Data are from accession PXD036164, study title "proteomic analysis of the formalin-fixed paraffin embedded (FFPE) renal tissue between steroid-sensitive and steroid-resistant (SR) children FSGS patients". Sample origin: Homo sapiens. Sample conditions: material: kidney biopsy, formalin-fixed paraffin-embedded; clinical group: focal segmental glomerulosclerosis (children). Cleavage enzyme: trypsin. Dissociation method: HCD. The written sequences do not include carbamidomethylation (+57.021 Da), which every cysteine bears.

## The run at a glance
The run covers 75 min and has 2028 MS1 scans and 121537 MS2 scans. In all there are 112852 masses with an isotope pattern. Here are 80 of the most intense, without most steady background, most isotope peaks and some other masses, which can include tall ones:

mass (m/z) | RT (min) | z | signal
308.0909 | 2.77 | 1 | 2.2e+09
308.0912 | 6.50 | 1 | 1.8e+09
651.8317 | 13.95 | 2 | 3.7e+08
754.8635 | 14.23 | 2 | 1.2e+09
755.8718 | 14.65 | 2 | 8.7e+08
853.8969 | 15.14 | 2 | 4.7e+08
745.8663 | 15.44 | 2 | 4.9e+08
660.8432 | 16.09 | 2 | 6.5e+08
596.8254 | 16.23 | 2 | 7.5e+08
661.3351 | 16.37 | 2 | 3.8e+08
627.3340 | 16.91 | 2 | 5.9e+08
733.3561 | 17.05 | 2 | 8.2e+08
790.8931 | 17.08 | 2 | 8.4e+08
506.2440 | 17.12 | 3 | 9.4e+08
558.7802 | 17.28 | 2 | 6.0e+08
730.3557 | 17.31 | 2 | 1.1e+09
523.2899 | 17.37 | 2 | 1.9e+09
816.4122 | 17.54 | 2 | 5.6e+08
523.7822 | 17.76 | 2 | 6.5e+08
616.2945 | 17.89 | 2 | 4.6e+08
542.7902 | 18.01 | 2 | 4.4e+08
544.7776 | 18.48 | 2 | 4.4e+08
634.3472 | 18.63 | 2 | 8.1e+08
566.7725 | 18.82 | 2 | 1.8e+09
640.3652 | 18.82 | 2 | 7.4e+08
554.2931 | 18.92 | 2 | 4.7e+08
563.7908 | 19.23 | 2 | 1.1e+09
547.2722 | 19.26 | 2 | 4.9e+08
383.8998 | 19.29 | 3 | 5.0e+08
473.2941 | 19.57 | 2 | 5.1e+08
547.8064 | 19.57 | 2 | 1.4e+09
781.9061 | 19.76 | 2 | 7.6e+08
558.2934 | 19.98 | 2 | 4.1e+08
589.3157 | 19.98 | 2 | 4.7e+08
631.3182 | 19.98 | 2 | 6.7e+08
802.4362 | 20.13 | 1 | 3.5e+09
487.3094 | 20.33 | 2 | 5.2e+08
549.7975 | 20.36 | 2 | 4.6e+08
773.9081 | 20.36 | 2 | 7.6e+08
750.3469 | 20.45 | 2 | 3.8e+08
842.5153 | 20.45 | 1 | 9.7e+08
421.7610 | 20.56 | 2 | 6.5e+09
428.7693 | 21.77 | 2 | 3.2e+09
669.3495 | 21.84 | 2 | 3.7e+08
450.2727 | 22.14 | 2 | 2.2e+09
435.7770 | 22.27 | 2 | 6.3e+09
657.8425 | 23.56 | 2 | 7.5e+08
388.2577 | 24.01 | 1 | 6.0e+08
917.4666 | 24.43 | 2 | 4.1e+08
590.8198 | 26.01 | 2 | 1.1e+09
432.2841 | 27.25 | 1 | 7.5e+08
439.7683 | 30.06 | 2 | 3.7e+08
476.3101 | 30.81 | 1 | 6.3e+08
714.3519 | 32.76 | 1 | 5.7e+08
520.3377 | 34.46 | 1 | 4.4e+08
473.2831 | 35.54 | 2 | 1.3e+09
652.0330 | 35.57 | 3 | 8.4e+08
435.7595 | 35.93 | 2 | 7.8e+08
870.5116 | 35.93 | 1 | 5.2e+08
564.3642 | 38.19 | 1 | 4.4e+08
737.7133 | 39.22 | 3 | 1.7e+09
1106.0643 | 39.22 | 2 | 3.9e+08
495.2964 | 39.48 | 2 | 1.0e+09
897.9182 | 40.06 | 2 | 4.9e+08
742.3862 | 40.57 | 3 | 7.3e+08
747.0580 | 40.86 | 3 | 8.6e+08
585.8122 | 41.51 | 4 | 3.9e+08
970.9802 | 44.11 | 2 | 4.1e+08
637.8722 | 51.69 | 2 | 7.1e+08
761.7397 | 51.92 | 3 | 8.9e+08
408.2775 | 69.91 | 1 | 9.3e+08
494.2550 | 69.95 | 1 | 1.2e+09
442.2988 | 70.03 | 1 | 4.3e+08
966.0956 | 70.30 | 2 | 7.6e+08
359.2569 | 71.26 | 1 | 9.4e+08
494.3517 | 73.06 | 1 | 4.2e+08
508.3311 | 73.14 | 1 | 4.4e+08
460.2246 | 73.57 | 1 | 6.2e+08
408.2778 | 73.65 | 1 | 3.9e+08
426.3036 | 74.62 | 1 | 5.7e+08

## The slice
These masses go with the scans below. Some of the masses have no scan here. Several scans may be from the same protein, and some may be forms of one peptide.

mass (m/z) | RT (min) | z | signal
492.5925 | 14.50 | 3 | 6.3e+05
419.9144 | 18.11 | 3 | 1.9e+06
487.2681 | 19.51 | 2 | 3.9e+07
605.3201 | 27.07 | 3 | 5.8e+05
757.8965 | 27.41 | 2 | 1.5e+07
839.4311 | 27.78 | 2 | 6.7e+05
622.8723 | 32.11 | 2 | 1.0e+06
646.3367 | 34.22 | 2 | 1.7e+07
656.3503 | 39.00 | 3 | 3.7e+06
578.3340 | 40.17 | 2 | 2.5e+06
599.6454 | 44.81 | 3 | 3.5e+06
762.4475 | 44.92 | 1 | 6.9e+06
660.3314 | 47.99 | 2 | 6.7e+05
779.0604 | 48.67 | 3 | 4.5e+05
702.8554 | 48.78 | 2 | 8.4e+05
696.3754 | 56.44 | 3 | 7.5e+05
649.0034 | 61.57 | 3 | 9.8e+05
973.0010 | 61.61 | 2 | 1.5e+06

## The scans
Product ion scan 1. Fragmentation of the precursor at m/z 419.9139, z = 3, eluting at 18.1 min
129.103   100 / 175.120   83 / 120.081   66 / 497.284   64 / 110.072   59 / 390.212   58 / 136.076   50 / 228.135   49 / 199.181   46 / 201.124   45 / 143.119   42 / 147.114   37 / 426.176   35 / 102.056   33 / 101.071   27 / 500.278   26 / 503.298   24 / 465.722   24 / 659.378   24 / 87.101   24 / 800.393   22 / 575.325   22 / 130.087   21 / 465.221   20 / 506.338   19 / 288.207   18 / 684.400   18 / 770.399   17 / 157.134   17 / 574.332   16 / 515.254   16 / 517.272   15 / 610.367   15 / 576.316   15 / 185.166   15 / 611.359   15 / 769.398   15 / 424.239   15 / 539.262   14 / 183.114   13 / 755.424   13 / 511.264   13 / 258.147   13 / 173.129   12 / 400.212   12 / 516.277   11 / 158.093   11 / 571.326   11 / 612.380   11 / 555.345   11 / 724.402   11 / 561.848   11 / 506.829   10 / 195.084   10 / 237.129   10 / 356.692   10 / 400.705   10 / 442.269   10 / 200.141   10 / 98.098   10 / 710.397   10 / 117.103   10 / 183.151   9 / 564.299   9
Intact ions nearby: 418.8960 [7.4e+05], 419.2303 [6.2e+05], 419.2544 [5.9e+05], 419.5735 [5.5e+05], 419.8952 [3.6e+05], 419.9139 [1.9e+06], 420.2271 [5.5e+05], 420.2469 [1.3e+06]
Putative peptide: LLK(me)DAEALSQR
P(correct): 70%
Could also be: LLKD(me)AEALSQR - 15%; something unlisted - 15%
Too few site-determining ions to place the modification firmly.
What each peak is, assuming the first:
129.103   100 "unassigned" / 175.120   83 "y1" / 120.081   66 "unassigned" / 497.284   64 "unassigned" / 110.072   59 "unassigned" / 390.212   58 "y3" / 136.076   50 "unassigned" / 228.135   49 "unassigned" / 199.181   46 "a2" / 201.124   45 "unassigned" / 143.119   42 "unassigned" / 147.114   37 "unassigned" / 426.176   35 "unassigned" / 102.056   33 "immonium E" / 101.071   27 "immonium Q" / 500.278   26 "unassigned" / 503.298   24 "y4" / 465.722   24 "unassigned" / 659.378   24 "unassigned" / 87.101   24 "unassigned" / 800.393   22 "unassigned" / 575.325   22 "unassigned" / 130.087   21 "unassigned" / 465.221   20 "unassigned" / 506.338   19 "unassigned" / 288.207   18 "unassigned" / 684.400   18 "b6" / 770.399   17 "unassigned" / 157.134   17 "unassigned" / 574.332   16 "y5" / 515.254   16 "unassigned" / 517.272   15 "unassigned" / 610.367   15 "unassigned" / 576.316   15 "unassigned" / 185.166   15 "unassigned" / 611.359   15 "unassigned" / 769.398   15 "unassigned" / 424.239   15 "unassigned" / 539.262   14 "unassigned" / 183.114   13 "unassigned" / 755.424   13 "b7" / 511.264   13 "unassigned" / 258.147   13 "unassigned" / 173.129   12 "unassigned" / 400.212   12 "unassigned" / 516.277   11 "y9 2+" / 158.093   11 "y1-NH3" / 571.326   11 "unassigned" / 612.380   11 "unassigned" / 555.345   11 "b5" / 724.402   11 "unassigned" / 561.848   11 "unassigned" / 506.829   10 "unassigned" / 195.084   10 "unassigned" / 237.129   10 "unassigned" / 356.692   10 "unassigned" / 400.705   10 "unassigned" / 442.269   10 "unassigned" / 200.141   10 "unassigned" / 98.098   10 "unassigned" / 710.397   10 "unassigned" / 117.103   10 "unassigned" / 183.151   9 "unassigned" / 564.299   9 "y10-NH3 2+"

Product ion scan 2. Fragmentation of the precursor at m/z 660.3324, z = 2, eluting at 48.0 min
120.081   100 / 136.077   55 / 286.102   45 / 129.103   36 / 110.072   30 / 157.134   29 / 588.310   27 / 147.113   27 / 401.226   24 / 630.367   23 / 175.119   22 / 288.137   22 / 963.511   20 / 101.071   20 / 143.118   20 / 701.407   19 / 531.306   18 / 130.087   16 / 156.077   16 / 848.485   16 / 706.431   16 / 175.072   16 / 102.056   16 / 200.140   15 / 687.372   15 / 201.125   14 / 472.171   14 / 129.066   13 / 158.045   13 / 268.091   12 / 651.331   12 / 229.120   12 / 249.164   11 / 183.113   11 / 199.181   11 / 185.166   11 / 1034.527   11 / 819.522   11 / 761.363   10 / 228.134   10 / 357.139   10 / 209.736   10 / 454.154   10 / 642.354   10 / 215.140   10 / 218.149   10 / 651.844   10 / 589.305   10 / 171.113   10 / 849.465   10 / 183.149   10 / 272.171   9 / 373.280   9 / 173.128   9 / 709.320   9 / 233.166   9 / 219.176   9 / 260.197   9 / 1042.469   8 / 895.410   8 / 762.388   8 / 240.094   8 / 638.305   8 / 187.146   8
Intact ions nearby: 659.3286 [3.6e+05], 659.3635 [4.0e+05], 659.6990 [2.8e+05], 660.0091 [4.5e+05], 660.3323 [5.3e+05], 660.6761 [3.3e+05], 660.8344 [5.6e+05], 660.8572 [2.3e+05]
Putative peptide: (fo)-EQADFAVEALAK
P(correct): 90%
What each peak is:
120.081   100 "immonium F" / 136.077   55 "unassigned" / 286.102   45 "b2" / 129.103   36 "y1-H2O" / 110.072   30 "unassigned" / 157.134   29 "unassigned" / 588.310   27 "unassigned" / 147.113   27 "y1" / 401.226   24 "unassigned" / 630.367   23 "unassigned" / 175.119   22 "unassigned" / 288.137   22 "unassigned" / 963.511   20 "y9" / 101.071   20 "immonium Q" / 143.118   20 "unassigned" / 701.407   19 "y7" / 531.306   18 "y5" / 130.087   16 "y1-NH3" / 156.077   16 "unassigned" / 848.485   16 "y8" / 706.431   16 "unassigned" / 175.072   16 "unassigned" / 102.056   16 "immonium E" / 200.140   15 "y2-H2O" / 687.372   15 "unassigned" / 201.125   14 "y2-NH3" / 472.171   14 "b4" / 129.066   13 "unassigned" / 158.045   13 "b1" / 268.091   12 "b2-H2O" / 651.331   12 "prec-H2O 2+" / 229.120   12 "unassigned" / 249.164   11 "unassigned" / 183.113   11 "unassigned" / 199.181   11 "unassigned" / 185.166   11 "unassigned" / 1034.527   11 "unassigned" / 819.522   11 "unassigned" / 761.363   10 "unassigned" / 228.134   10 "unassigned" / 357.139   10 "b3" / 209.736   10 "unassigned" / 454.154   10 "b4-H2O" / 642.354   10 "unassigned" / 215.140   10 "unassigned" / 218.149   10 "y2" / 651.844   10 "unassigned" / 589.305   10 "unassigned" / 171.113   10 "unassigned" / 849.465   10 "unassigned" / 183.149   10 "unassigned" / 272.171   9 "unassigned" / 373.280   9 "unassigned" / 173.128   9 "unassigned" / 709.320   9 "unassigned" / 233.166   9 "unassigned" / 219.176   9 "unassigned" / 260.197   9 "unassigned" / 1042.469   8 "unassigned" / 895.410   8 "unassigned" / 762.388   8 "unassigned" / 240.094   8 "unassigned" / 638.305   8 "unassigned" / 187.146   8 "unassigned"

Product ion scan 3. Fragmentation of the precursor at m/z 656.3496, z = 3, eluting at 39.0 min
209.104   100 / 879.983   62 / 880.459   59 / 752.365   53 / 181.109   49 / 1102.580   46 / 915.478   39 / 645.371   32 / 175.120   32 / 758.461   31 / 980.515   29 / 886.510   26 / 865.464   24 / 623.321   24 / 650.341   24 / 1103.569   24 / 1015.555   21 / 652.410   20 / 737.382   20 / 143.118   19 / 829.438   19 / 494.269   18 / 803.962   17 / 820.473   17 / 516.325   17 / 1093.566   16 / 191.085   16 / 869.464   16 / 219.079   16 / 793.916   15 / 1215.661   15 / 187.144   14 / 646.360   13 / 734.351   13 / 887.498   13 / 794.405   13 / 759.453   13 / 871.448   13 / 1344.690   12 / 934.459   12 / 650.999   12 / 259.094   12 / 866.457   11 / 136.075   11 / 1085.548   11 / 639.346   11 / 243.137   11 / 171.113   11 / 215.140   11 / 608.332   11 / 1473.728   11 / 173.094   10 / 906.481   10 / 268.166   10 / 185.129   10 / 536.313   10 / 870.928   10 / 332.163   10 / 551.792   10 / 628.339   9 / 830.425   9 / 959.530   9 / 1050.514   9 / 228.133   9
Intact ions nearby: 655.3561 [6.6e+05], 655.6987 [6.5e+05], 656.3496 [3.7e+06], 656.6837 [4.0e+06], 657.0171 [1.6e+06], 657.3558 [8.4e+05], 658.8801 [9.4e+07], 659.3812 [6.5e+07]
Putative peptide: HATALEELSEQLEQAK(me)R
P(correct): 85%
Could also be: something unlisted - 15%
What each peak is:
209.104   100 "b2" / 879.983   62 "y15 2+" / 880.459   59 "unassigned" / 752.365   53 "b7" / 181.109   49 "a2" / 1102.580   46 "y9" / 915.478   39 "y16 2+" / 645.371   32 "y5" / 175.120   32 "y1" / 758.461   31 "y6" / 980.515   29 "unassigned" / 886.510   26 "y7" / 865.464   24 "unassigned" / 623.321   24 "b6" / 650.341   24 "prec-H2O 3+" / 1103.569   24 "unassigned" / 1015.555   21 "y8" / 652.410   20 "unassigned" / 737.382   20 "y12 2+" / 143.118   19 "unassigned" / 829.438   19 "y14 2+" / 494.269   18 "b5" / 803.962   17 "unassigned" / 820.473   17 "unassigned" / 516.325   17 "y4" / 1093.566   16 "unassigned" / 191.085   16 "unassigned" / 869.464   16 "unassigned" / 219.079   16 "unassigned" / 793.916   15 "y13 2+" / 1215.661   15 "y10" / 187.144   14 "unassigned" / 646.360   13 "unassigned" / 734.351   13 "b7-H2O" / 887.498   13 "unassigned" / 794.405   13 "unassigned" / 759.453   13 "unassigned" / 871.448   13 "y15-NH3 2+" / 1344.690   12 "y11" / 934.459   12 "b9-H2O" / 650.999   12 "unassigned" / 259.094   12 "internal-EE" / 866.457   11 "unassigned" / 136.075   11 "unassigned" / 1085.548   11 "y9-NH3" / 639.346   11 "unassigned" / 243.137   11 "unassigned" / 171.113   11 "unassigned" / 215.140   11 "unassigned" / 608.332   11 "y10 2+" / 1473.728   11 "y12" / 173.094   10 "unassigned" / 906.481   10 "y16-H2O 2+" / 268.166   10 "unassigned" / 185.129   10 "internal-AL" / 536.313   10 "unassigned" / 870.928   10 "unassigned" / 332.163   10 "unassigned" / 551.792   10 "y9 2+" / 628.339   9 "y5-NH3" / 830.425   9 "unassigned" / 959.530   9 "unassigned" / 1050.514   9 "unassigned" / 228.133   9 "unassigned"

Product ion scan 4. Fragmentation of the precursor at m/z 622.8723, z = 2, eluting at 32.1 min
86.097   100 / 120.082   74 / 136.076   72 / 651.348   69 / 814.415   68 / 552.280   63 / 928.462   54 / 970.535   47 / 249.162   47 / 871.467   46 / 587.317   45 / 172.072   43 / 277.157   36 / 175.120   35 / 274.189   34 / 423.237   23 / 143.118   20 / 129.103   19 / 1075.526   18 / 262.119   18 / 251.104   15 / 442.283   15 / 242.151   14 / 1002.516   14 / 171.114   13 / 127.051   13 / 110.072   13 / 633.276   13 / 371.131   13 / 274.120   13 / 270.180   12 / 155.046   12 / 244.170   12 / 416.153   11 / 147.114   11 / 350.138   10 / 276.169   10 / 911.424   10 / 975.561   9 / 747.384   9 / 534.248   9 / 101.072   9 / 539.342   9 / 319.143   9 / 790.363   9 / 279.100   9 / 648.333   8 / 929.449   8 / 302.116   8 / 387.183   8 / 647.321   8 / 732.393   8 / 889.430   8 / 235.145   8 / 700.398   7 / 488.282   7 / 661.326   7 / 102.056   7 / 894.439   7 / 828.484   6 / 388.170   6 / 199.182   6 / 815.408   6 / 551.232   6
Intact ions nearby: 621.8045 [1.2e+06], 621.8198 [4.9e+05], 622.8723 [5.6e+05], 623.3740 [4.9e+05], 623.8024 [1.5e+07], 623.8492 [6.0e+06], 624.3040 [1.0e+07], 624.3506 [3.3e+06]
Putative peptide: GIVFEDVK(me)VPK
P(correct): 25%
Could also be: something unlisted - 75%
What each peak is:
86.097   100 "immonium L/I" / 120.082   74 "immonium F" / 136.076   72 "unassigned" / 651.348   69 "unassigned" / 814.415   68 "unassigned" / 552.280   63 "unassigned" / 928.462   54 "unassigned" / 970.535   47 "unassigned" / 249.162   47 "unassigned" / 871.467   46 "unassigned" / 587.317   45 "unassigned" / 172.072   43 "unassigned" / 277.157   36 "unassigned" / 175.120   35 "unassigned" / 274.189   34 "unassigned" / 423.237   23 "unassigned" / 143.118   20 "a2" / 129.103   19 "y1-H2O" / 1075.526   18 "unassigned" / 262.119   18 "unassigned" / 251.104   15 "unassigned" / 442.283   15 "unassigned" / 242.151   14 "unassigned" / 1002.516   14 "unassigned" / 171.114   13 "b2" / 127.051   13 "unassigned" / 110.072   13 "unassigned" / 633.276   13 "unassigned" / 371.131   13 "unassigned" / 274.120   13 "unassigned" / 270.180   12 "b3" / 155.046   12 "unassigned" / 244.170   12 "y2" / 416.153   11 "unassigned" / 147.114   11 "y1" / 350.138   10 "unassigned" / 276.169   10 "unassigned" / 911.424   10 "unassigned" / 975.561   9 "y8" / 747.384   9 "unassigned" / 534.248   9 "unassigned" / 101.072   9 "unassigned" / 539.342   9 "unassigned" / 319.143   9 "unassigned" / 790.363   9 "unassigned" / 279.100   9 "unassigned" / 648.333   8 "unassigned" / 929.449   8 "unassigned" / 302.116   8 "unassigned" / 387.183   8 "unassigned" / 647.321   8 "unassigned" / 732.393   8 "unassigned" / 889.430   8 "unassigned" / 235.145   8 "unassigned" / 700.398   7 "unassigned" / 488.282   7 "y8 2+" / 661.326   7 "b6" / 102.056   7 "immonium E" / 894.439   7 "unassigned" / 828.484   6 "y7" / 388.170   6 "unassigned" / 199.182   6 "unassigned" / 815.408   6 "unassigned" / 551.232   6 "unassigned"

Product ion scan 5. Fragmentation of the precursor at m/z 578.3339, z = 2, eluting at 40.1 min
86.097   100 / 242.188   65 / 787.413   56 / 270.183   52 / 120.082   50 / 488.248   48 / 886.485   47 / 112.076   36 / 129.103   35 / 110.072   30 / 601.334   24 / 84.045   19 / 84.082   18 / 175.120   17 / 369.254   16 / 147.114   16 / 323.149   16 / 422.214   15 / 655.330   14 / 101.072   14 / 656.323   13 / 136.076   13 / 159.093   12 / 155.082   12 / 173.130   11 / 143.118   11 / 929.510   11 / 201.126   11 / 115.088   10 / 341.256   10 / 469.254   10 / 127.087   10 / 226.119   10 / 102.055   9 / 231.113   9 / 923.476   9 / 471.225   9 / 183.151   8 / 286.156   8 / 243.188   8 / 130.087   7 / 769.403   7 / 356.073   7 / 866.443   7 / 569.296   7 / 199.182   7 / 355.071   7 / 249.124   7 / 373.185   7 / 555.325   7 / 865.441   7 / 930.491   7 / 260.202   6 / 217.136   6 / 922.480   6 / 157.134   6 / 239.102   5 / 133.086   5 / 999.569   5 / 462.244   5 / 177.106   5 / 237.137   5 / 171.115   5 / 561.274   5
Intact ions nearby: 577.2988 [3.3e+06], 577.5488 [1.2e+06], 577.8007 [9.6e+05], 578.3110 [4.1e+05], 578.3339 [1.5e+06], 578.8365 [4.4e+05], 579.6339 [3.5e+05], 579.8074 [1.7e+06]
Putative peptide: K(fo)LVWIPSER
P(correct): 90%
What each peak is:
86.097   100 "immonium L/I" / 242.188   65 "a2" / 787.413   56 "y6" / 270.183   52 "b2" / 120.082   50 "unassigned" / 488.248   48 "y4" / 886.485   47 "y7" / 112.076   36 "unassigned" / 129.103   35 "a1" / 110.072   30 "unassigned" / 601.334   24 "y5" / 84.045   19 "immonium E-H2O" / 84.082   18 "unassigned" / 175.120   17 "y1" / 369.254   16 "b3" / 147.114   16 "unassigned" / 323.149   16 "unassigned" / 422.214   15 "unassigned" / 655.330   14 "unassigned" / 101.072   14 "unassigned" / 656.323   13 "unassigned" / 136.076   13 "unassigned" / 159.093   12 "immonium W" / 155.082   12 "unassigned" / 173.130   11 "unassigned" / 143.118   11 "unassigned" / 929.510   11 "unassigned" / 201.126   11 "unassigned" / 115.088   10 "unassigned" / 341.256   10 "a3" / 469.254   10 "unassigned" / 127.087   10 "unassigned" / 226.119   10 "unassigned" / 102.055   9 "immonium E" / 231.113   9 "unassigned" / 923.476   9 "unassigned" / 471.225   9 "y4-NH3" / 183.151   8 "unassigned" / 286.156   8 "y2-H2O" / 243.188   8 "unassigned" / 130.087   7 "unassigned" / 769.403   7 "y6-H2O" / 356.073   7 "unassigned" / 866.443   7 "unassigned" / 569.296   7 "unassigned" / 199.182   7 "unassigned" / 355.071   7 "unassigned" / 249.124   7 "unassigned" / 373.185   7 "y3-H2O" / 555.325   7 "unassigned" / 865.441   7 "unassigned" / 930.491   7 "unassigned" / 260.202   6 "unassigned" / 217.136   6 "unassigned" / 922.480   6 "unassigned" / 157.134   6 "unassigned" / 239.102   5 "unassigned" / 133.086   5 "unassigned" / 999.569   5 "y8" / 462.244   5 "unassigned" / 177.106   5 "unassigned" / 237.137   5 "unassigned" / 171.115   5 "unassigned" / 561.274   5 "unassigned"

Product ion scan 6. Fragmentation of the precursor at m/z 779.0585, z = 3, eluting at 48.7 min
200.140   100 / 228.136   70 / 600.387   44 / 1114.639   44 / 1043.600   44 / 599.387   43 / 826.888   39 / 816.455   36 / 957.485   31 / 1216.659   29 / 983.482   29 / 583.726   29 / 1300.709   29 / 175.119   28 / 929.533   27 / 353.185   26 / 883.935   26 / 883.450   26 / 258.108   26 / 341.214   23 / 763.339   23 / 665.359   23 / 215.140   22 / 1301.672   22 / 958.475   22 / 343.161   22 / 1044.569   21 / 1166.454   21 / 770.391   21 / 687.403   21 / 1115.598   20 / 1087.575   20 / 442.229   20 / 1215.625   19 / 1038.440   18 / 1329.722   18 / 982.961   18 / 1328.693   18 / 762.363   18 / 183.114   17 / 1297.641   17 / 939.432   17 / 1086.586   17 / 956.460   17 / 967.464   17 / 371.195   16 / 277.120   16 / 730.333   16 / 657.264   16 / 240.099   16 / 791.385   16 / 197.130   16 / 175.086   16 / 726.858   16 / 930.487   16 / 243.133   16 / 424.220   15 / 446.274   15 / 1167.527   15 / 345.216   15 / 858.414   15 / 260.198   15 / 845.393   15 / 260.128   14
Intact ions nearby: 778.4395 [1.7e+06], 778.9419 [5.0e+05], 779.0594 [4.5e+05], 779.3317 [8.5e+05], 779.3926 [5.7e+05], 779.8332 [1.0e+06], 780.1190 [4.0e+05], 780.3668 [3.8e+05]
Putative peptide: no reliable match

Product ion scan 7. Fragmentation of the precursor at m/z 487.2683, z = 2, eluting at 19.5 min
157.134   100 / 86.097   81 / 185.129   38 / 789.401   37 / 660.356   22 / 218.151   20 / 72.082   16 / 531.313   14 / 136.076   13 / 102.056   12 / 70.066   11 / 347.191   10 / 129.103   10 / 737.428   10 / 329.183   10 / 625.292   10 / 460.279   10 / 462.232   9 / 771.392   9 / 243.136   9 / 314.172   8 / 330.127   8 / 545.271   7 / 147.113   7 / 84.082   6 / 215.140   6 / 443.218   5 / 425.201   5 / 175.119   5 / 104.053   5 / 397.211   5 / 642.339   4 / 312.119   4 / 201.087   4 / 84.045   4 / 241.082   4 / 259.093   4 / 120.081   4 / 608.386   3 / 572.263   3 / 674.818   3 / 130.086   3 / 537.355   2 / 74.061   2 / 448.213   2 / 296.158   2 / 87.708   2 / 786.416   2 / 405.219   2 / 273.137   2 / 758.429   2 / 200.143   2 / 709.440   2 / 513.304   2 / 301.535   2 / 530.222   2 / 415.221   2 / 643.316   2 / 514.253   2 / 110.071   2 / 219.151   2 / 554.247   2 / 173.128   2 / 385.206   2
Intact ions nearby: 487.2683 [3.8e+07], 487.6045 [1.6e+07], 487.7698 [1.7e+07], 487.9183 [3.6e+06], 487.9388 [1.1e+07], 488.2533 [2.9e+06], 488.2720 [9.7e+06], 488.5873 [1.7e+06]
Putative peptide: ALEEALEAK
P(correct): 99%
What each peak is:
157.134   100 "a2" / 86.097   81 "immonium L/I" / 185.129   38 "b2" / 789.401   37 "y7" / 660.356   22 "y6" / 218.151   20 "y2" / 72.082   16 "unassigned" / 531.313   14 "y5" / 136.076   13 "unassigned" / 102.056   12 "immonium E" / 70.066   11 "unassigned" / 347.191   10 "y3" / 129.103   10 "y1-H2O" / 737.428   10 "unassigned" / 329.183   10 "y3-H2O" / 625.292   10 "unassigned" / 460.279   10 "y4" / 462.232   9 "unassigned" / 771.392   9 "y7-H2O" / 243.136   9 "internal-LE" / 314.172   8 "b3" / 330.127   8 "unassigned" / 545.271   7 "unassigned" / 147.113   7 "y1" / 84.082   6 "immonium K-NH3" / 215.140   6 "internal-LE-CO" / 443.218   5 "b4" / 425.201   5 "b4-H2O" / 175.119   5 "unassigned" / 104.053   5 "unassigned" / 397.211   5 "unassigned" / 642.339   4 "unassigned" / 312.119   4 "unassigned" / 201.087   4 "internal-EA" / 84.045   4 "immonium E-H2O" / 241.082   4 "internal-EE-H2O" / 259.093   4 "internal-EE" / 120.081   4 "unassigned" / 608.386   3 "unassigned" / 572.263   3 "unassigned" / 674.818   3 "unassigned" / 130.086   3 "y1-NH3" / 537.355   2 "unassigned" / 74.061   2 "unassigned" / 448.213   2 "unassigned" / 296.158   2 "b3-H2O" / 87.708   2 "unassigned" / 786.416   2 "unassigned" / 405.219   2 "unassigned" / 273.137   2 "unassigned" / 758.429   2 "unassigned" / 200.143   2 "unassigned" / 709.440   2 "unassigned" / 513.304   2 "y5-H2O" / 301.535   2 "unassigned" / 530.222   2 "unassigned" / 415.221   2 "a4" / 643.316   2 "unassigned" / 514.253   2 "b5" / 110.071   2 "unassigned" / 219.151   2 "unassigned" / 554.247   2 "unassigned" / 173.128   2 "unassigned" / 385.206   2 "unassigned"
Another precursor seems to contribute: LRPVAAEVYGTER (3+), giving y1 175.119, y4 462.232, b5 537.355, b6 608.386, y5 625.292

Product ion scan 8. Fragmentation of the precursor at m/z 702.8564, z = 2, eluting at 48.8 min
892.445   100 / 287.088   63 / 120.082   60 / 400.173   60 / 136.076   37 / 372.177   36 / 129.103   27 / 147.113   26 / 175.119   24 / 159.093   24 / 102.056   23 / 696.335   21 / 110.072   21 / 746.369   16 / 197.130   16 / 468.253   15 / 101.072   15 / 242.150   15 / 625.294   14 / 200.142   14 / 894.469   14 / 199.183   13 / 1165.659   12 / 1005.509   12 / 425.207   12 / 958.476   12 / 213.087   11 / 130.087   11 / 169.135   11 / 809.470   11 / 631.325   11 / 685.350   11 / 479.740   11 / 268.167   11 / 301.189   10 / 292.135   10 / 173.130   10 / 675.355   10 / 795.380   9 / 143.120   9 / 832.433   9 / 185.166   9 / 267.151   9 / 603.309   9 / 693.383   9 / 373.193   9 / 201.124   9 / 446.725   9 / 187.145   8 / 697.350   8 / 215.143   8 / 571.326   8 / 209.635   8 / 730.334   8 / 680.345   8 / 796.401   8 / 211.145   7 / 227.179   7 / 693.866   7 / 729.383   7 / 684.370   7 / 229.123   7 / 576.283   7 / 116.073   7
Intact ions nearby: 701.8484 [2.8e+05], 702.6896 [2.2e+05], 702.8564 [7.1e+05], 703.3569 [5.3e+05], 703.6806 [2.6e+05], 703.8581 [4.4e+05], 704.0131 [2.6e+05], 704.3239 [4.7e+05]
Putative peptide: (fo)-EEIIPVAAEYDK
P(correct): 90%
What each peak is:
892.445   100 "y8" / 287.088   63 "b2" / 120.082   60 "unassigned" / 400.173   60 "b3" / 136.076   37 "immonium Y" / 372.177   36 "a3" / 129.103   27 "y1-H2O" / 147.113   26 "y1" / 175.119   24 "unassigned" / 159.093   24 "unassigned" / 102.056   23 "immonium E" / 696.335   21 "unassigned" / 110.072   21 "unassigned" / 746.369   16 "unassigned" / 197.130   16 "unassigned" / 468.253   15 "unassigned" / 101.072   15 "unassigned" / 242.150   15 "internal-VAA" / 625.294   14 "unassigned" / 200.142   14 "unassigned" / 894.469   14 "unassigned" / 199.183   13 "unassigned" / 1165.659   12 "unassigned" / 1005.509   12 "unassigned" / 425.207   12 "y3" / 958.476   12 "unassigned" / 213.087   11 "unassigned" / 130.087   11 "y1-NH3" / 169.135   11 "unassigned" / 809.470   11 "unassigned" / 631.325   11 "unassigned" / 685.350   11 "unassigned" / 479.740   11 "unassigned" / 268.167   11 "internal-PVA" / 301.189   10 "unassigned" / 292.135   10 "unassigned" / 173.130   10 "unassigned" / 675.355   10 "unassigned" / 795.380   9 "unassigned" / 143.120   9 "unassigned" / 832.433   9 "unassigned" / 185.166   9 "unassigned" / 267.151   9 "unassigned" / 603.309   9 "unassigned" / 693.383   9 "unassigned" / 373.193   9 "unassigned" / 201.124   9 "unassigned" / 446.725   9 "y8 2+" / 187.145   8 "unassigned" / 697.350   8 "unassigned" / 215.143   8 "unassigned" / 571.326   8 "unassigned" / 209.635   8 "unassigned" / 730.334   8 "unassigned" / 680.345   8 "unassigned" / 796.401   8 "unassigned" / 211.145   7 "unassigned" / 227.179   7 "unassigned" / 693.866   7 "unassigned" / 729.383   7 "unassigned" / 684.370   7 "unassigned" / 229.123   7 "unassigned" / 576.283   7 "unassigned" / 116.073   7 "unassigned"

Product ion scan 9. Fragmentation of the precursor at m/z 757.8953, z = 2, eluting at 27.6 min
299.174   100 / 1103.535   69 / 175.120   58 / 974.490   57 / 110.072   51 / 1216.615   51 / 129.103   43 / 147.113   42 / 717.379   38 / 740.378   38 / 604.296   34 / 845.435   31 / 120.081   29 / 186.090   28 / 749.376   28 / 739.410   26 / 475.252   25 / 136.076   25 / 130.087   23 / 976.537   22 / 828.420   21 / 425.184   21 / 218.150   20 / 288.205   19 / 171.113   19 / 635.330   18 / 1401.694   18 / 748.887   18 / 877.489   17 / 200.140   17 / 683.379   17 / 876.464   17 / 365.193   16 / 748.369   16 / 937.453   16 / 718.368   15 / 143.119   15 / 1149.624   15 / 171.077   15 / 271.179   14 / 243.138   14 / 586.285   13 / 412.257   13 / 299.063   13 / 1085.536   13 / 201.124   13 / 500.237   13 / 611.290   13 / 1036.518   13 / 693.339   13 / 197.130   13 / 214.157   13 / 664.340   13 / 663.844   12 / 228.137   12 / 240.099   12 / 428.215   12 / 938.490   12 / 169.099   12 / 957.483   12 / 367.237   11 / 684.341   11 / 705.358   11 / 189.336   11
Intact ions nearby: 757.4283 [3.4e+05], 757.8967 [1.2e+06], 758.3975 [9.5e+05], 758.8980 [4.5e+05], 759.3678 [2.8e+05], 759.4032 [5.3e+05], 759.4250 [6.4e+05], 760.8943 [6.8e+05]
Putative peptide: IGQLEEQLEQEAK
P(correct): 99%
What each peak is:
299.174   100 "b3" / 1103.535   69 "y9" / 175.120   58 "unassigned" / 974.490   57 "y8" / 110.072   51 "unassigned" / 1216.615   51 "y10" / 129.103   43 "y1-H2O" / 147.113   42 "y1" / 717.379   38 "y6" / 740.378   38 "unassigned" / 604.296   34 "y5" / 845.435   31 "y7" / 120.081   29 "unassigned" / 186.090   28 "internal-GQ" / 749.376   28 "prec-NH3 2+" / 739.410   26 "unassigned" / 475.252   25 "y4" / 136.076   25 "unassigned" / 130.087   23 "y1-NH3" / 976.537   22 "unassigned" / 828.420   21 "y7-NH3" / 425.184   21 "unassigned" / 218.150   20 "y2" / 288.205   19 "unassigned" / 171.113   19 "b2" / 635.330   18 "unassigned" / 1401.694   18 "y12" / 748.887   18 "prec-H2O 2+" / 877.489   17 "unassigned" / 200.140   17 "y2-H2O" / 683.379   17 "unassigned" / 876.464   17 "unassigned" / 365.193   16 "unassigned" / 748.369   16 "unassigned" / 937.453   16 "unassigned" / 718.368   15 "unassigned" / 143.119   15 "a2" / 1149.624   15 "unassigned" / 171.077   15 "unassigned" / 271.179   14 "a3" / 243.138   14 "unassigned" / 586.285   13 "y5-H2O" / 412.257   13 "b4" / 299.063   13 "unassigned" / 1085.536   13 "unassigned" / 201.124   13 "y2-NH3" / 500.237   13 "internal-QLEE" / 611.290   13 "unassigned" / 1036.518   13 "unassigned" / 693.339   13 "unassigned" / 197.130   13 "unassigned" / 214.157   13 "unassigned" / 664.340   13 "unassigned" / 663.844   12 "unassigned" / 228.137   12 "unassigned" / 240.099   12 "unassigned" / 428.215   12 "internal-GQLE" / 938.490   12 "unassigned" / 169.099   12 "unassigned" / 957.483   12 "unassigned" / 367.237   11 "unassigned" / 684.341   11 "unassigned" / 705.358   11 "unassigned" / 189.336   11 "unassigned"

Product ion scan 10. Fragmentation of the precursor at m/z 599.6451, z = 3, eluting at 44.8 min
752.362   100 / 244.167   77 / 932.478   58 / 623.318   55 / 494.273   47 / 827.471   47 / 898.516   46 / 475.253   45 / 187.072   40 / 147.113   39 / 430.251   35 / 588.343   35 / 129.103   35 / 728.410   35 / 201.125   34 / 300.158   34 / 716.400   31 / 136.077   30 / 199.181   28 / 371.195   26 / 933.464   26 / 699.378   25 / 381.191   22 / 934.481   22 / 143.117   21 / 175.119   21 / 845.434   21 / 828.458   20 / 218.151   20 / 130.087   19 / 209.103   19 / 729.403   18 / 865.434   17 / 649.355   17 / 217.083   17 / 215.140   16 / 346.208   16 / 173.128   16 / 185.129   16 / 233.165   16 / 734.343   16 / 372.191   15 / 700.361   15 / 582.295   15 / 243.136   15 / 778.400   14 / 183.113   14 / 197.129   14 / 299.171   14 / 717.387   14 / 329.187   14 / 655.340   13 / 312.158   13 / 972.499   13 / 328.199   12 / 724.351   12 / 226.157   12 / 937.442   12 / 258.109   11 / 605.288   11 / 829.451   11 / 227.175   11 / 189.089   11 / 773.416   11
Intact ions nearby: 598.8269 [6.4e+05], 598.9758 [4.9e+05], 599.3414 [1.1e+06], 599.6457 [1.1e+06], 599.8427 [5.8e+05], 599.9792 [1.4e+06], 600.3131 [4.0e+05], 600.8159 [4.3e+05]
Against scan 3, this peptide measures about 170.11 Da lighter. Recurring here: scan 3's b2, b5, b6 and b7. Moved by the same mass: scan 3's y4 to 346.208 (y3 here), y5 to 475.253 (y4 here), y6 to 588.343 (y5 here), y7 to 716.400 (y6 here), y8 to 845.434 (y7 here).
Putative peptide: HATALEELSEQLEQAK
P(correct): 99%
What each peak is:
752.362   100 "b7" / 244.167   77 "unassigned" / 932.478   58 "y8" / 623.318   55 "b6" / 494.273   47 "b5" / 827.471   47 "unassigned" / 898.516   46 "unassigned" / 475.253   45 "y4" / 187.072   40 "unassigned" / 147.113   39 "y1" / 430.251   35 "unassigned" / 588.343   35 "y5" / 129.103   35 "y1-H2O" / 728.410   35 "unassigned" / 201.125   34 "y2-NH3" / 300.158   34 "unassigned" / 716.400   31 "y6" / 136.077   30 "unassigned" / 199.181   28 "unassigned" / 371.195   26 "unassigned" / 933.464   26 "unassigned" / 699.378   25 "y6-NH3" / 381.191   22 "b4" / 934.481   22 "b9-H2O" / 143.117   21 "unassigned" / 175.119   21 "unassigned" / 845.434   21 "y7" / 828.458   20 "unassigned" / 218.151   20 "y2" / 130.087   19 "y1-NH3" / 209.103   19 "b2" / 729.403   18 "unassigned" / 865.434   17 "b8" / 649.355   17 "unassigned" / 217.083   17 "internal-SE" / 215.140   16 "internal-LE-CO" / 346.208   16 "y3" / 173.128   16 "unassigned" / 185.129   16 "internal-AL" / 233.165   16 "unassigned" / 734.343   16 "b7-H2O" / 372.191   15 "unassigned" / 700.361   15 "y12-NH3 2+" / 582.295   15 "unassigned" / 243.136   15 "internal-LE" / 778.400   14 "unassigned" / 183.113   14 "unassigned" / 197.129   14 "unassigned" / 299.171   14 "unassigned" / 717.387   14 "unassigned" / 329.187   14 "y3-NH3" / 655.340   13 "unassigned" / 312.158   13 "b6 2+" / 972.499   13 "unassigned" / 328.199   12 "y3-H2O" / 724.351   12 "unassigned" / 226.157   12 "unassigned" / 937.442   12 "unassigned" / 258.109   11 "internal-EQ" / 605.288   11 "b11 2+" / 829.451   11 "unassigned" / 227.175   11 "unassigned" / 189.089   11 "internal-SE-CO" / 773.416   11 "unassigned"
Another precursor seems to contribute: GEIAVNALWPK (2+), giving b2 187.072, y2 244.167, b3 300.158, b4 371.195, b7 655.340, y6 728.410, y8 898.516

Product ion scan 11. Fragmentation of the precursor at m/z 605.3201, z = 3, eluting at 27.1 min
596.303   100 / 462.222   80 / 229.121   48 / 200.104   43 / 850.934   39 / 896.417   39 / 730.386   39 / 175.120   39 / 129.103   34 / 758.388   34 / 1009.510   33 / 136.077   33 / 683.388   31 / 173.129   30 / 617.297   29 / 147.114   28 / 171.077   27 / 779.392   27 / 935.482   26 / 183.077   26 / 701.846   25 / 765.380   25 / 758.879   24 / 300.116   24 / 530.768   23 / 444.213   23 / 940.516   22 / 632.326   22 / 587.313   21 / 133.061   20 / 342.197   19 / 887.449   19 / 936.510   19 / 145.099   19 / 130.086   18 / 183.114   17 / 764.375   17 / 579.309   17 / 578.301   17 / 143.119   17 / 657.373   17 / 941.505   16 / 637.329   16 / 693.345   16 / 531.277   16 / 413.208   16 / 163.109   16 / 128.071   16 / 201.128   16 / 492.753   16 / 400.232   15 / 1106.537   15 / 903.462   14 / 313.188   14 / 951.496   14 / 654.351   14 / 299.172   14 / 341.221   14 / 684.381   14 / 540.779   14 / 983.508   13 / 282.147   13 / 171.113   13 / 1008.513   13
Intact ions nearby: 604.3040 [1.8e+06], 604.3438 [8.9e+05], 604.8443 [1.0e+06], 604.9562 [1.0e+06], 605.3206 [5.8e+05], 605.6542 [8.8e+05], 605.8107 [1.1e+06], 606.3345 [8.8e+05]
Putative peptide: IGQLEEQLEQEAK(me)ER
P(correct): 45%
Could also be: IGQLEEQLEQEAKE(me)R - 15%; IGQLEEQLEQE(me)AKER - 15%; IGQLEEQLE(me)QEAKER - 10%
Too few site-determining ions to place the modification firmly.
What each peak is, assuming the first:
596.303   100 "unassigned" / 462.222   80 "unassigned" / 229.121   48 "unassigned" / 200.104   43 "unassigned" / 850.934   39 "y14 2+" / 896.417   39 "unassigned" / 730.386   39 "unassigned" / 175.120   39 "y1" / 129.103   34 "unassigned" / 758.388   34 "y12 2+" / 1009.510   33 "unassigned" / 136.077   33 "unassigned" / 683.388   31 "unassigned" / 173.129   30 "unassigned" / 617.297   29 "unassigned" / 147.114   28 "unassigned" / 171.077   27 "unassigned" / 779.392   27 "unassigned" / 935.482   26 "unassigned" / 183.077   26 "unassigned" / 701.846   25 "y11 2+" / 765.380   25 "unassigned" / 758.879   24 "unassigned" / 300.116   24 "unassigned" / 530.768   23 "unassigned" / 444.213   23 "unassigned" / 940.516   22 "unassigned" / 632.326   22 "unassigned" / 587.313   21 "unassigned" / 133.061   20 "unassigned" / 342.197   19 "unassigned" / 887.449   19 "unassigned" / 936.510   19 "unassigned" / 145.099   19 "unassigned" / 130.086   18 "unassigned" / 183.114   17 "unassigned" / 764.375   17 "unassigned" / 579.309   17 "unassigned" / 578.301   17 "unassigned" / 143.119   17 "a2" / 657.373   17 "unassigned" / 941.505   16 "unassigned" / 637.329   16 "y10 2+" / 693.345   16 "unassigned" / 531.277   16 "unassigned" / 413.208   16 "unassigned" / 163.109   16 "unassigned" / 128.071   16 "unassigned" / 201.128   16 "unassigned" / 492.753   16 "unassigned" / 400.232   15 "unassigned" / 1106.537   15 "unassigned" / 903.462   14 "y7" / 313.188   14 "unassigned" / 951.496   14 "unassigned" / 654.351   14 "unassigned" / 299.172   14 "b3" / 341.221   14 "unassigned" / 684.381   14 "unassigned" / 540.779   14 "unassigned" / 983.508   13 "unassigned" / 282.147   13 "b3-NH3" / 171.113   13 "b2" / 1008.513   13 "unassigned"

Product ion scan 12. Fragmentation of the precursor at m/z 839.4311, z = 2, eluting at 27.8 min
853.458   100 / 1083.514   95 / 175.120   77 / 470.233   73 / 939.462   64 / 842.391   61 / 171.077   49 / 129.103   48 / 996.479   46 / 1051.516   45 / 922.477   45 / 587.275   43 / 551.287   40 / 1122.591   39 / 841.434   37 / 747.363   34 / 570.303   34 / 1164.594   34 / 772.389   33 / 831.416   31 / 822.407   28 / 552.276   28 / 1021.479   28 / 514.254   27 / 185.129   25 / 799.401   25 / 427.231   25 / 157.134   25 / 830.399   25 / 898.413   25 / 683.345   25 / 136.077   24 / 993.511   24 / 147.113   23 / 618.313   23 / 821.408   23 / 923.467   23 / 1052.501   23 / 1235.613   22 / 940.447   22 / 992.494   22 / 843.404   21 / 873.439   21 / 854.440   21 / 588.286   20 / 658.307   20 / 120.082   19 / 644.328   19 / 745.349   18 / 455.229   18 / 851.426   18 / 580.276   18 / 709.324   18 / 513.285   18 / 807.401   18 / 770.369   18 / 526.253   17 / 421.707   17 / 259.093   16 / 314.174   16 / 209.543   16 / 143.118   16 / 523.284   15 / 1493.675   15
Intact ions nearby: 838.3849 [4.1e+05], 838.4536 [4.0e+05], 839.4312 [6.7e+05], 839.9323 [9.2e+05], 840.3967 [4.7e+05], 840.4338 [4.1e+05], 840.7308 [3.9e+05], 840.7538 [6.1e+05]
Compared with scan 7, this peptide measures about 704.33 Da heavier. The peaks in common include scan 7's b2, b3 and b5. Moved by the same mass: that scan's y1 to 851.426 (y6 here), y2 to 922.477 (y7 here), y3 to 1051.516 (y8 here), y4 to 1164.594 (y9 here), y5 to 1235.613 (y10 here).
Putative peptide: ALEEALEAK(me)EEFER
P(correct): 85%
Could also be: something unlisted - 15%
What each peak is:
853.458   100 "unassigned" / 1083.514   95 "unassigned" / 175.120   77 "y1" / 470.233   73 "unassigned" / 939.462   64 "unassigned" / 842.391   61 "unassigned" / 171.077   49 "unassigned" / 129.103   48 "unassigned" / 996.479   46 "unassigned" / 1051.516   45 "y8" / 922.477   45 "y7" / 587.275   43 "unassigned" / 551.287   40 "unassigned" / 1122.591   39 "unassigned" / 841.434   37 "unassigned" / 747.363   34 "y12 2+" / 570.303   34 "unassigned" / 1164.594   34 "y9" / 772.389   33 "unassigned" / 831.416   31 "unassigned" / 822.407   28 "unassigned" / 552.276   28 "unassigned" / 1021.479   28 "unassigned" / 514.254   27 "b5" / 185.129   25 "b2" / 799.401   25 "unassigned" / 427.231   25 "unassigned" / 157.134   25 "a2" / 830.399   25 "prec-H2O 2+" / 898.413   25 "unassigned" / 683.345   25 "unassigned" / 136.077   24 "unassigned" / 993.511   24 "unassigned" / 147.113   23 "unassigned" / 618.313   23 "y10 2+" / 821.408   23 "unassigned" / 923.467   23 "unassigned" / 1052.501   23 "unassigned" / 1235.613   22 "y10" / 940.447   22 "unassigned" / 992.494   22 "unassigned" / 843.404   21 "unassigned" / 873.439   21 "unassigned" / 854.440   21 "unassigned" / 588.286   20 "unassigned" / 658.307   20 "unassigned" / 120.082   19 "immonium F" / 644.328   19 "unassigned" / 745.349   18 "unassigned" / 455.229   18 "unassigned" / 851.426   18 "y6" / 580.276   18 "y4" / 709.324   18 "y5" / 513.285   18 "unassigned" / 807.401   18 "unassigned" / 770.369   18 "unassigned" / 526.253   17 "y8 2+" / 421.707   17 "unassigned" / 259.093   16 "unassigned" / 314.174   16 "b3" / 209.543   16 "unassigned" / 143.118   16 "unassigned" / 523.284   15 "unassigned" / 1493.675   15 "unassigned"

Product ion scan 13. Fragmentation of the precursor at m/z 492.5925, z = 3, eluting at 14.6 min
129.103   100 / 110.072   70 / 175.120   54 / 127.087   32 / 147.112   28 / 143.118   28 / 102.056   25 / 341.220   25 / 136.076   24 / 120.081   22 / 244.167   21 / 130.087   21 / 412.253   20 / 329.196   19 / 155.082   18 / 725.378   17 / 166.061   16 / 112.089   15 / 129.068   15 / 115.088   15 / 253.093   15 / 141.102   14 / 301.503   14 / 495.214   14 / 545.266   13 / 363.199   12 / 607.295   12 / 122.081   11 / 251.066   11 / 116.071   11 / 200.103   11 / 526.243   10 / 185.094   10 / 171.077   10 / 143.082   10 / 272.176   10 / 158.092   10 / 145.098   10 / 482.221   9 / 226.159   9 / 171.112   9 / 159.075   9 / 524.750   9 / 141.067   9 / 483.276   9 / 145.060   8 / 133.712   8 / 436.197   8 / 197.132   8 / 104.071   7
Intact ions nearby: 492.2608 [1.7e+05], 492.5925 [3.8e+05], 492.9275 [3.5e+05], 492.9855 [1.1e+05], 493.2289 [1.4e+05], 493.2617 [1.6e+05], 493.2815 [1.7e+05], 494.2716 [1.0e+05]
Putative peptide: (fo)-HSLEQKPTDAPPK
P(correct): 85%
Could also be: something unlisted - 15%
What each peak is:
129.103   100 "y1-H2O" / 110.072   70 "immonium H" / 175.120   54 "unassigned" / 127.087   32 "unassigned" / 147.112   28 "y1" / 143.118   28 "unassigned" / 102.056   25 "immonium E" / 341.220   25 "y3" / 136.076   24 "unassigned" / 120.081   22 "unassigned" / 244.167   21 "y2" / 130.087   21 "y1-NH3" / 412.253   20 "y4" / 329.196   19 "unassigned" / 155.082   18 "unassigned" / 725.378   17 "y7" / 166.061   16 "b1" / 112.089   15 "unassigned" / 129.068   15 "unassigned" / 115.088   15 "unassigned" / 253.093   15 "b2" / 141.102   14 "unassigned" / 301.503   14 "unassigned" / 495.214   14 "b4" / 545.266   13 "unassigned" / 363.199   12 "y7 2+" / 607.295   12 "unassigned" / 122.081   11 "unassigned" / 251.066   11 "unassigned" / 116.071   11 "unassigned" / 200.103   11 "unassigned" / 526.243   10 "unassigned" / 185.094   10 "unassigned" / 171.077   10 "unassigned" / 143.082   10 "unassigned" / 272.176   10 "unassigned" / 158.092   10 "unassigned" / 145.098   10 "unassigned" / 482.221   9 "internal-PTDAP" / 226.159   9 "unassigned" / 171.112   9 "y3 2+" / 159.075   9 "unassigned" / 524.750   9 "unassigned" / 141.067   9 "unassigned" / 483.276   9 "unassigned" / 145.060   8 "unassigned" / 133.712   8 "unassigned" / 436.197   8 "unassigned" / 197.132   8 "unassigned" / 104.071   7 "unassigned"

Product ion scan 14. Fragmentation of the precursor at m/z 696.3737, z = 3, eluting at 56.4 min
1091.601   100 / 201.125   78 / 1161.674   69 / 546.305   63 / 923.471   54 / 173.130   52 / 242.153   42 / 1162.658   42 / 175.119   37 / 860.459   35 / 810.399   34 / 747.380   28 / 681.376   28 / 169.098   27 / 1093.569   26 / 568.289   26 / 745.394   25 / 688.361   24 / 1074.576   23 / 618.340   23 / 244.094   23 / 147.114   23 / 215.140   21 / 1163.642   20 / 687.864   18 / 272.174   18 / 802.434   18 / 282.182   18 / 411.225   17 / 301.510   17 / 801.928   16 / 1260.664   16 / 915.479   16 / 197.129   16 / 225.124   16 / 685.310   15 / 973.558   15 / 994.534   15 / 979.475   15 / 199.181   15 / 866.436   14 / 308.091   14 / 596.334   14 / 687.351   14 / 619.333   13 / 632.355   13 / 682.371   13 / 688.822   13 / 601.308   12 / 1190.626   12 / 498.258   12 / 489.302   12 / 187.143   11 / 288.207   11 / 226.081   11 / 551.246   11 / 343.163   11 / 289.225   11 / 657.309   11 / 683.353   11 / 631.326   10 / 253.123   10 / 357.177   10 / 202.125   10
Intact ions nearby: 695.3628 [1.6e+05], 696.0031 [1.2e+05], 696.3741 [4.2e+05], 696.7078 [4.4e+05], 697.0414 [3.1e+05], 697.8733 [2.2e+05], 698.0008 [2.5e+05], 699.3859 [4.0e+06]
Putative peptide: LQNELDNVSTLLEEAEK(me)K
P(correct): 85%
Could also be: something unlisted - 15%
What each peak is:
1091.601   100 "unassigned" / 201.125   78 "y3-NH3 2+" / 1161.674   69 "unassigned" / 546.305   63 "unassigned" / 923.471   54 "y16 2+" / 173.130   52 "unassigned" / 242.153   42 "b2" / 1162.658   42 "unassigned" / 175.119   37 "unassigned" / 860.459   35 "y7" / 810.399   34 "unassigned" / 747.380   28 "y6" / 681.376   28 "unassigned" / 169.098   27 "unassigned" / 1093.569   26 "unassigned" / 568.289   26 "unassigned" / 745.394   25 "y13 2+" / 688.361   24 "unassigned" / 1074.576   23 "unassigned" / 618.340   23 "y5" / 244.094   23 "unassigned" / 147.114   23 "y1" / 215.140   21 "unassigned" / 1163.642   20 "unassigned" / 687.864   18 "unassigned" / 272.174   18 "unassigned" / 802.434   18 "y14 2+ isotope" / 282.182   18 "unassigned" / 411.225   17 "unassigned" / 301.510   17 "unassigned" / 801.928   16 "y14 2+" / 1260.664   16 "unassigned" / 915.479   16 "unassigned" / 197.129   16 "unassigned" / 225.124   16 "b2-NH3" / 685.310   15 "unassigned" / 973.558   15 "y8" / 994.534   15 "unassigned" / 979.475   15 "unassigned" / 199.181   15 "unassigned" / 866.436   14 "unassigned" / 308.091   14 "unassigned" / 596.334   14 "unassigned" / 687.351   14 "unassigned" / 619.333   13 "unassigned" / 632.355   13 "unassigned" / 682.371   13 "unassigned" / 688.822   13 "unassigned" / 601.308   12 "y5-NH3" / 1190.626   12 "unassigned" / 498.258   12 "unassigned" / 489.302   12 "y4" / 187.143   11 "unassigned" / 288.207   11 "unassigned" / 226.081   11 "unassigned" / 551.246   11 "unassigned" / 343.163   11 "internal-LDN" / 289.225   11 "y2" / 657.309   11 "unassigned" / 683.353   11 "unassigned" / 631.326   10 "unassigned" / 253.123   10 "unassigned" / 357.177   10 "internal-NEL" / 202.125   10 "unassigned"

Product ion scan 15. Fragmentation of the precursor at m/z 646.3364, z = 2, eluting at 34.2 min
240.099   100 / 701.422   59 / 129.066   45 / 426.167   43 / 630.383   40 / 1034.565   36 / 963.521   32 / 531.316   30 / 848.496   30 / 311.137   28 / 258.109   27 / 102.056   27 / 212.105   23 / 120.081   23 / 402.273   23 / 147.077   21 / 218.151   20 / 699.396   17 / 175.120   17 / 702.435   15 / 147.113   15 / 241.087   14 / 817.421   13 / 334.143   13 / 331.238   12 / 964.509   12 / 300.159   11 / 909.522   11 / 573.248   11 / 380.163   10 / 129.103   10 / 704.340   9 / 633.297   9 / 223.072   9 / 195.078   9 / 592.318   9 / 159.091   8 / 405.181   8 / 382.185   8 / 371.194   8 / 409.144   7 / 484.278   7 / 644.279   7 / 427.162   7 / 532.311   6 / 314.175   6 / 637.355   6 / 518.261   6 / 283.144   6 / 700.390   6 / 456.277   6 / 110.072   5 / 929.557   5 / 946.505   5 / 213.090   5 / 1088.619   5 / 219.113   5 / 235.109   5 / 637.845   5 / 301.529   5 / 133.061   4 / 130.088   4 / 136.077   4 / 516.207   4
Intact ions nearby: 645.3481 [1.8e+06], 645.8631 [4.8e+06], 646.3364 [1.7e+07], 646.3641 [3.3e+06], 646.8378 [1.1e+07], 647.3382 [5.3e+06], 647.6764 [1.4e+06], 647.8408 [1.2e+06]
Against scan 2, this peptide measures about 27.99 Da lighter. Shared peaks include that scan's y1, y2, y5, y7, y8 and y9. Shifted by that mass: that scan's b2 to 258.109.
Putative peptide: EQADFAVEALAK
P(correct): 99%
What each peak is:
240.099   100 "b2-H2O" / 701.422   59 "y7" / 129.066   45 "unassigned" / 426.167   43 "b4-H2O" / 630.383   40 "y6" / 1034.565   36 "y10" / 963.521   32 "y9" / 531.316   30 "y5" / 848.496   30 "y8" / 311.137   28 "b3-H2O" / 258.109   27 "b2" / 102.056   27 "a1" / 212.105   23 "unassigned" / 120.081   23 "immonium F" / 402.273   23 "y4" / 147.077   21 "unassigned" / 218.151   20 "y2" / 699.396   17 "unassigned" / 175.120   17 "unassigned" / 702.435   15 "unassigned" / 147.113   15 "y1" / 241.087   14 "unassigned" / 817.421   13 "unassigned" / 334.143   13 "internal-ADF" / 331.238   12 "y3" / 964.509   12 "unassigned" / 300.159   11 "internal-AVE" / 909.522   11 "unassigned" / 573.248   11 "unassigned" / 380.163   10 "unassigned" / 129.103   10 "y1-H2O" / 704.340   9 "unassigned" / 633.297   9 "unassigned" / 223.072   9 "unassigned" / 195.078   9 "unassigned" / 592.318   9 "unassigned" / 159.091   8 "unassigned" / 405.181   8 "internal-ADFA" / 382.185   8 "unassigned" / 371.194   8 "internal-AVEA" / 409.144   7 "unassigned" / 484.278   7 "unassigned" / 644.279   7 "b6-H2O" / 427.162   7 "unassigned" / 532.311   6 "unassigned" / 314.175   6 "internal-EAL" / 637.355   6 "unassigned" / 518.261   6 "unassigned" / 283.144   6 "unassigned" / 700.390   6 "unassigned" / 456.277   6 "unassigned" / 110.072   5 "unassigned" / 929.557   5 "unassigned" / 946.505   5 "y9-NH3" / 213.090   5 "unassigned" / 1088.619   5 "unassigned" / 219.113   5 "internal-FA" / 235.109   5 "unassigned" / 637.845   5 "unassigned" / 301.529   5 "unassigned" / 133.061   4 "unassigned" / 130.088   4 "y1-NH3" / 136.077   4 "unassigned" / 516.207   4 "unassigned"

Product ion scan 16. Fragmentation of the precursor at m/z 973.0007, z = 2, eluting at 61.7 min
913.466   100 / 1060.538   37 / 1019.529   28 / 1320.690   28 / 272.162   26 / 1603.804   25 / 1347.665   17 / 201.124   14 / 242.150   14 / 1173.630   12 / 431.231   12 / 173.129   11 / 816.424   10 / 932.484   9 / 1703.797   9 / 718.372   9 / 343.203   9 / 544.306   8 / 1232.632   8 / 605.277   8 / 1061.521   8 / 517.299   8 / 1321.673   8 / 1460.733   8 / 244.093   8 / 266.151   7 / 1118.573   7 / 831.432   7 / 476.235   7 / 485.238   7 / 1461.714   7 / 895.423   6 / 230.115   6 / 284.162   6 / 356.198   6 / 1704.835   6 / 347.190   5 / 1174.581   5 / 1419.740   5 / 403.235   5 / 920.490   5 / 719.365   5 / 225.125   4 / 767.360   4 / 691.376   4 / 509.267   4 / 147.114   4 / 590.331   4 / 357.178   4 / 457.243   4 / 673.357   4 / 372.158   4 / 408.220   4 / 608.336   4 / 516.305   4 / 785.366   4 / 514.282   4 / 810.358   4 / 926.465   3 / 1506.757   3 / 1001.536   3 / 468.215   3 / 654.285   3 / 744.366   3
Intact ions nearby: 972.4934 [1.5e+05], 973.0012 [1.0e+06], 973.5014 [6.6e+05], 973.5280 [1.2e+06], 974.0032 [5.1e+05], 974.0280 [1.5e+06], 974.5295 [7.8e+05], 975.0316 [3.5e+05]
Compared with scan 14, the neutral mass is about 142.11 Da lighter. Shared peaks include scan 14's b2 and y1. Moved by the same mass: that scan's y4 to 347.190 (y3 here), y5 to 476.235 (y4 here), y6 to 605.277 (y5 here), y8 to 831.432 (y7 here).
Putative peptide: LQNELDNVSTLLEEAEK
P(correct): 99%
What each peak is:
913.466   100 "unassigned" / 1060.538   37 "unassigned" / 1019.529   28 "y9" / 1320.690   28 "unassigned" / 272.162   26 "unassigned" / 1603.804   25 "unassigned" / 1347.665   17 "y12" / 201.124   14 "unassigned" / 242.150   14 "b2" / 1173.630   12 "unassigned" / 431.231   12 "unassigned" / 173.129   11 "unassigned" / 816.424   10 "unassigned" / 932.484   9 "y8" / 1703.797   9 "unassigned" / 718.372   9 "y6" / 343.203   9 "unassigned" / 544.306   8 "unassigned" / 1232.632   8 "y11" / 605.277   8 "y5" / 1061.521   8 "unassigned" / 517.299   8 "unassigned" / 1321.673   8 "unassigned" / 1460.733   8 "y13" / 244.093   8 "unassigned" / 266.151   7 "unassigned" / 1118.573   7 "y10" / 831.432   7 "y7" / 476.235   7 "y4" / 485.238   7 "b4" / 1461.714   7 "unassigned" / 895.423   6 "unassigned" / 230.115   6 "unassigned" / 284.162   6 "unassigned" / 356.198   6 "b3" / 1704.835   6 "unassigned" / 347.190   5 "y3" / 1174.581   5 "unassigned" / 1419.740   5 "unassigned" / 403.235   5 "unassigned" / 920.490   5 "unassigned" / 719.365   5 "unassigned" / 225.125   4 "b2-NH3" / 767.360   4 "unassigned" / 691.376   4 "unassigned" / 509.267   4 "unassigned" / 147.114   4 "y1" / 590.331   4 "unassigned" / 357.178   4 "internal-NEL" / 457.243   4 "a4" / 673.357   4 "unassigned" / 372.158   4 "unassigned" / 408.220   4 "unassigned" / 608.336   4 "unassigned" / 516.305   4 "unassigned" / 785.366   4 "unassigned" / 514.282   4 "unassigned" / 810.358   4 "b7-NH3" / 926.465   3 "b8" / 1506.757   3 "unassigned" / 1001.536   3 "unassigned" / 468.215   3 "b4-NH3" / 654.285   3 "unassigned" / 744.366   3 "unassigned"

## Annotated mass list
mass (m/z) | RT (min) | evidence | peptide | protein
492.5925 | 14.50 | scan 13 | (fo)-HSLEQKPTDAPPK | CD74
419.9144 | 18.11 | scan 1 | LLK(me)DAEALSQR (site uncertain) | MYH10
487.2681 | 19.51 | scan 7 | ALEEALEAK | MYH10 (or a close relative)
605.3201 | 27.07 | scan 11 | IGQLEEQLEQEAK(me)ER (site uncertain) | MYH10
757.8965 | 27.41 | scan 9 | IGQLEEQLEQEAK | MYH10
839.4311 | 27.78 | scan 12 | ALEEALEAK(me)EEFER | MYH10
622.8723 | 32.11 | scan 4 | GIVFEDVK(me)VPK (only a guess) | ACADM, if the peptide is right
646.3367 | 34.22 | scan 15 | EQADFAVEALAK | MYH10 (or a close relative)
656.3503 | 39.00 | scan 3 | HATALEELSEQLEQAK(me)R | MYH10
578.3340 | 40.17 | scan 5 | K(fo)LVWIPSER | MYH10
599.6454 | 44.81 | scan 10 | HATALEELSEQLEQAK | MYH10
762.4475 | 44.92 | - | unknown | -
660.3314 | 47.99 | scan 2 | (fo)-EQADFAVEALAK | MYH10 (or a close relative)
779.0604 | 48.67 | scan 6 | unknown | -
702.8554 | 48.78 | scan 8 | (fo)-EEIIPVAAEYDK | ACADM
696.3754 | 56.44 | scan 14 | LQNELDNVSTLLEEAEK(me)K | MYH10
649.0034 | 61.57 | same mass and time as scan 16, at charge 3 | LQNELDNVSTLLEEAEK | MYH10
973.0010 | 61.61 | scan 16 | LQNELDNVSTLLEEAEK | MYH10

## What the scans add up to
- Scans 1, 2, 3, 5, 7, 9, 10, 11, 12, 14, 15 and 16: 11 peptides of Myosin-10 (MYH10, P35580). These scans cover residues 34-42, 415-426, 1201-1217, 1285-1302, 1397-1407, 1491-1504 and 1823-1837 of its 1976 residues. 2 of the peptides could also come from a close relative.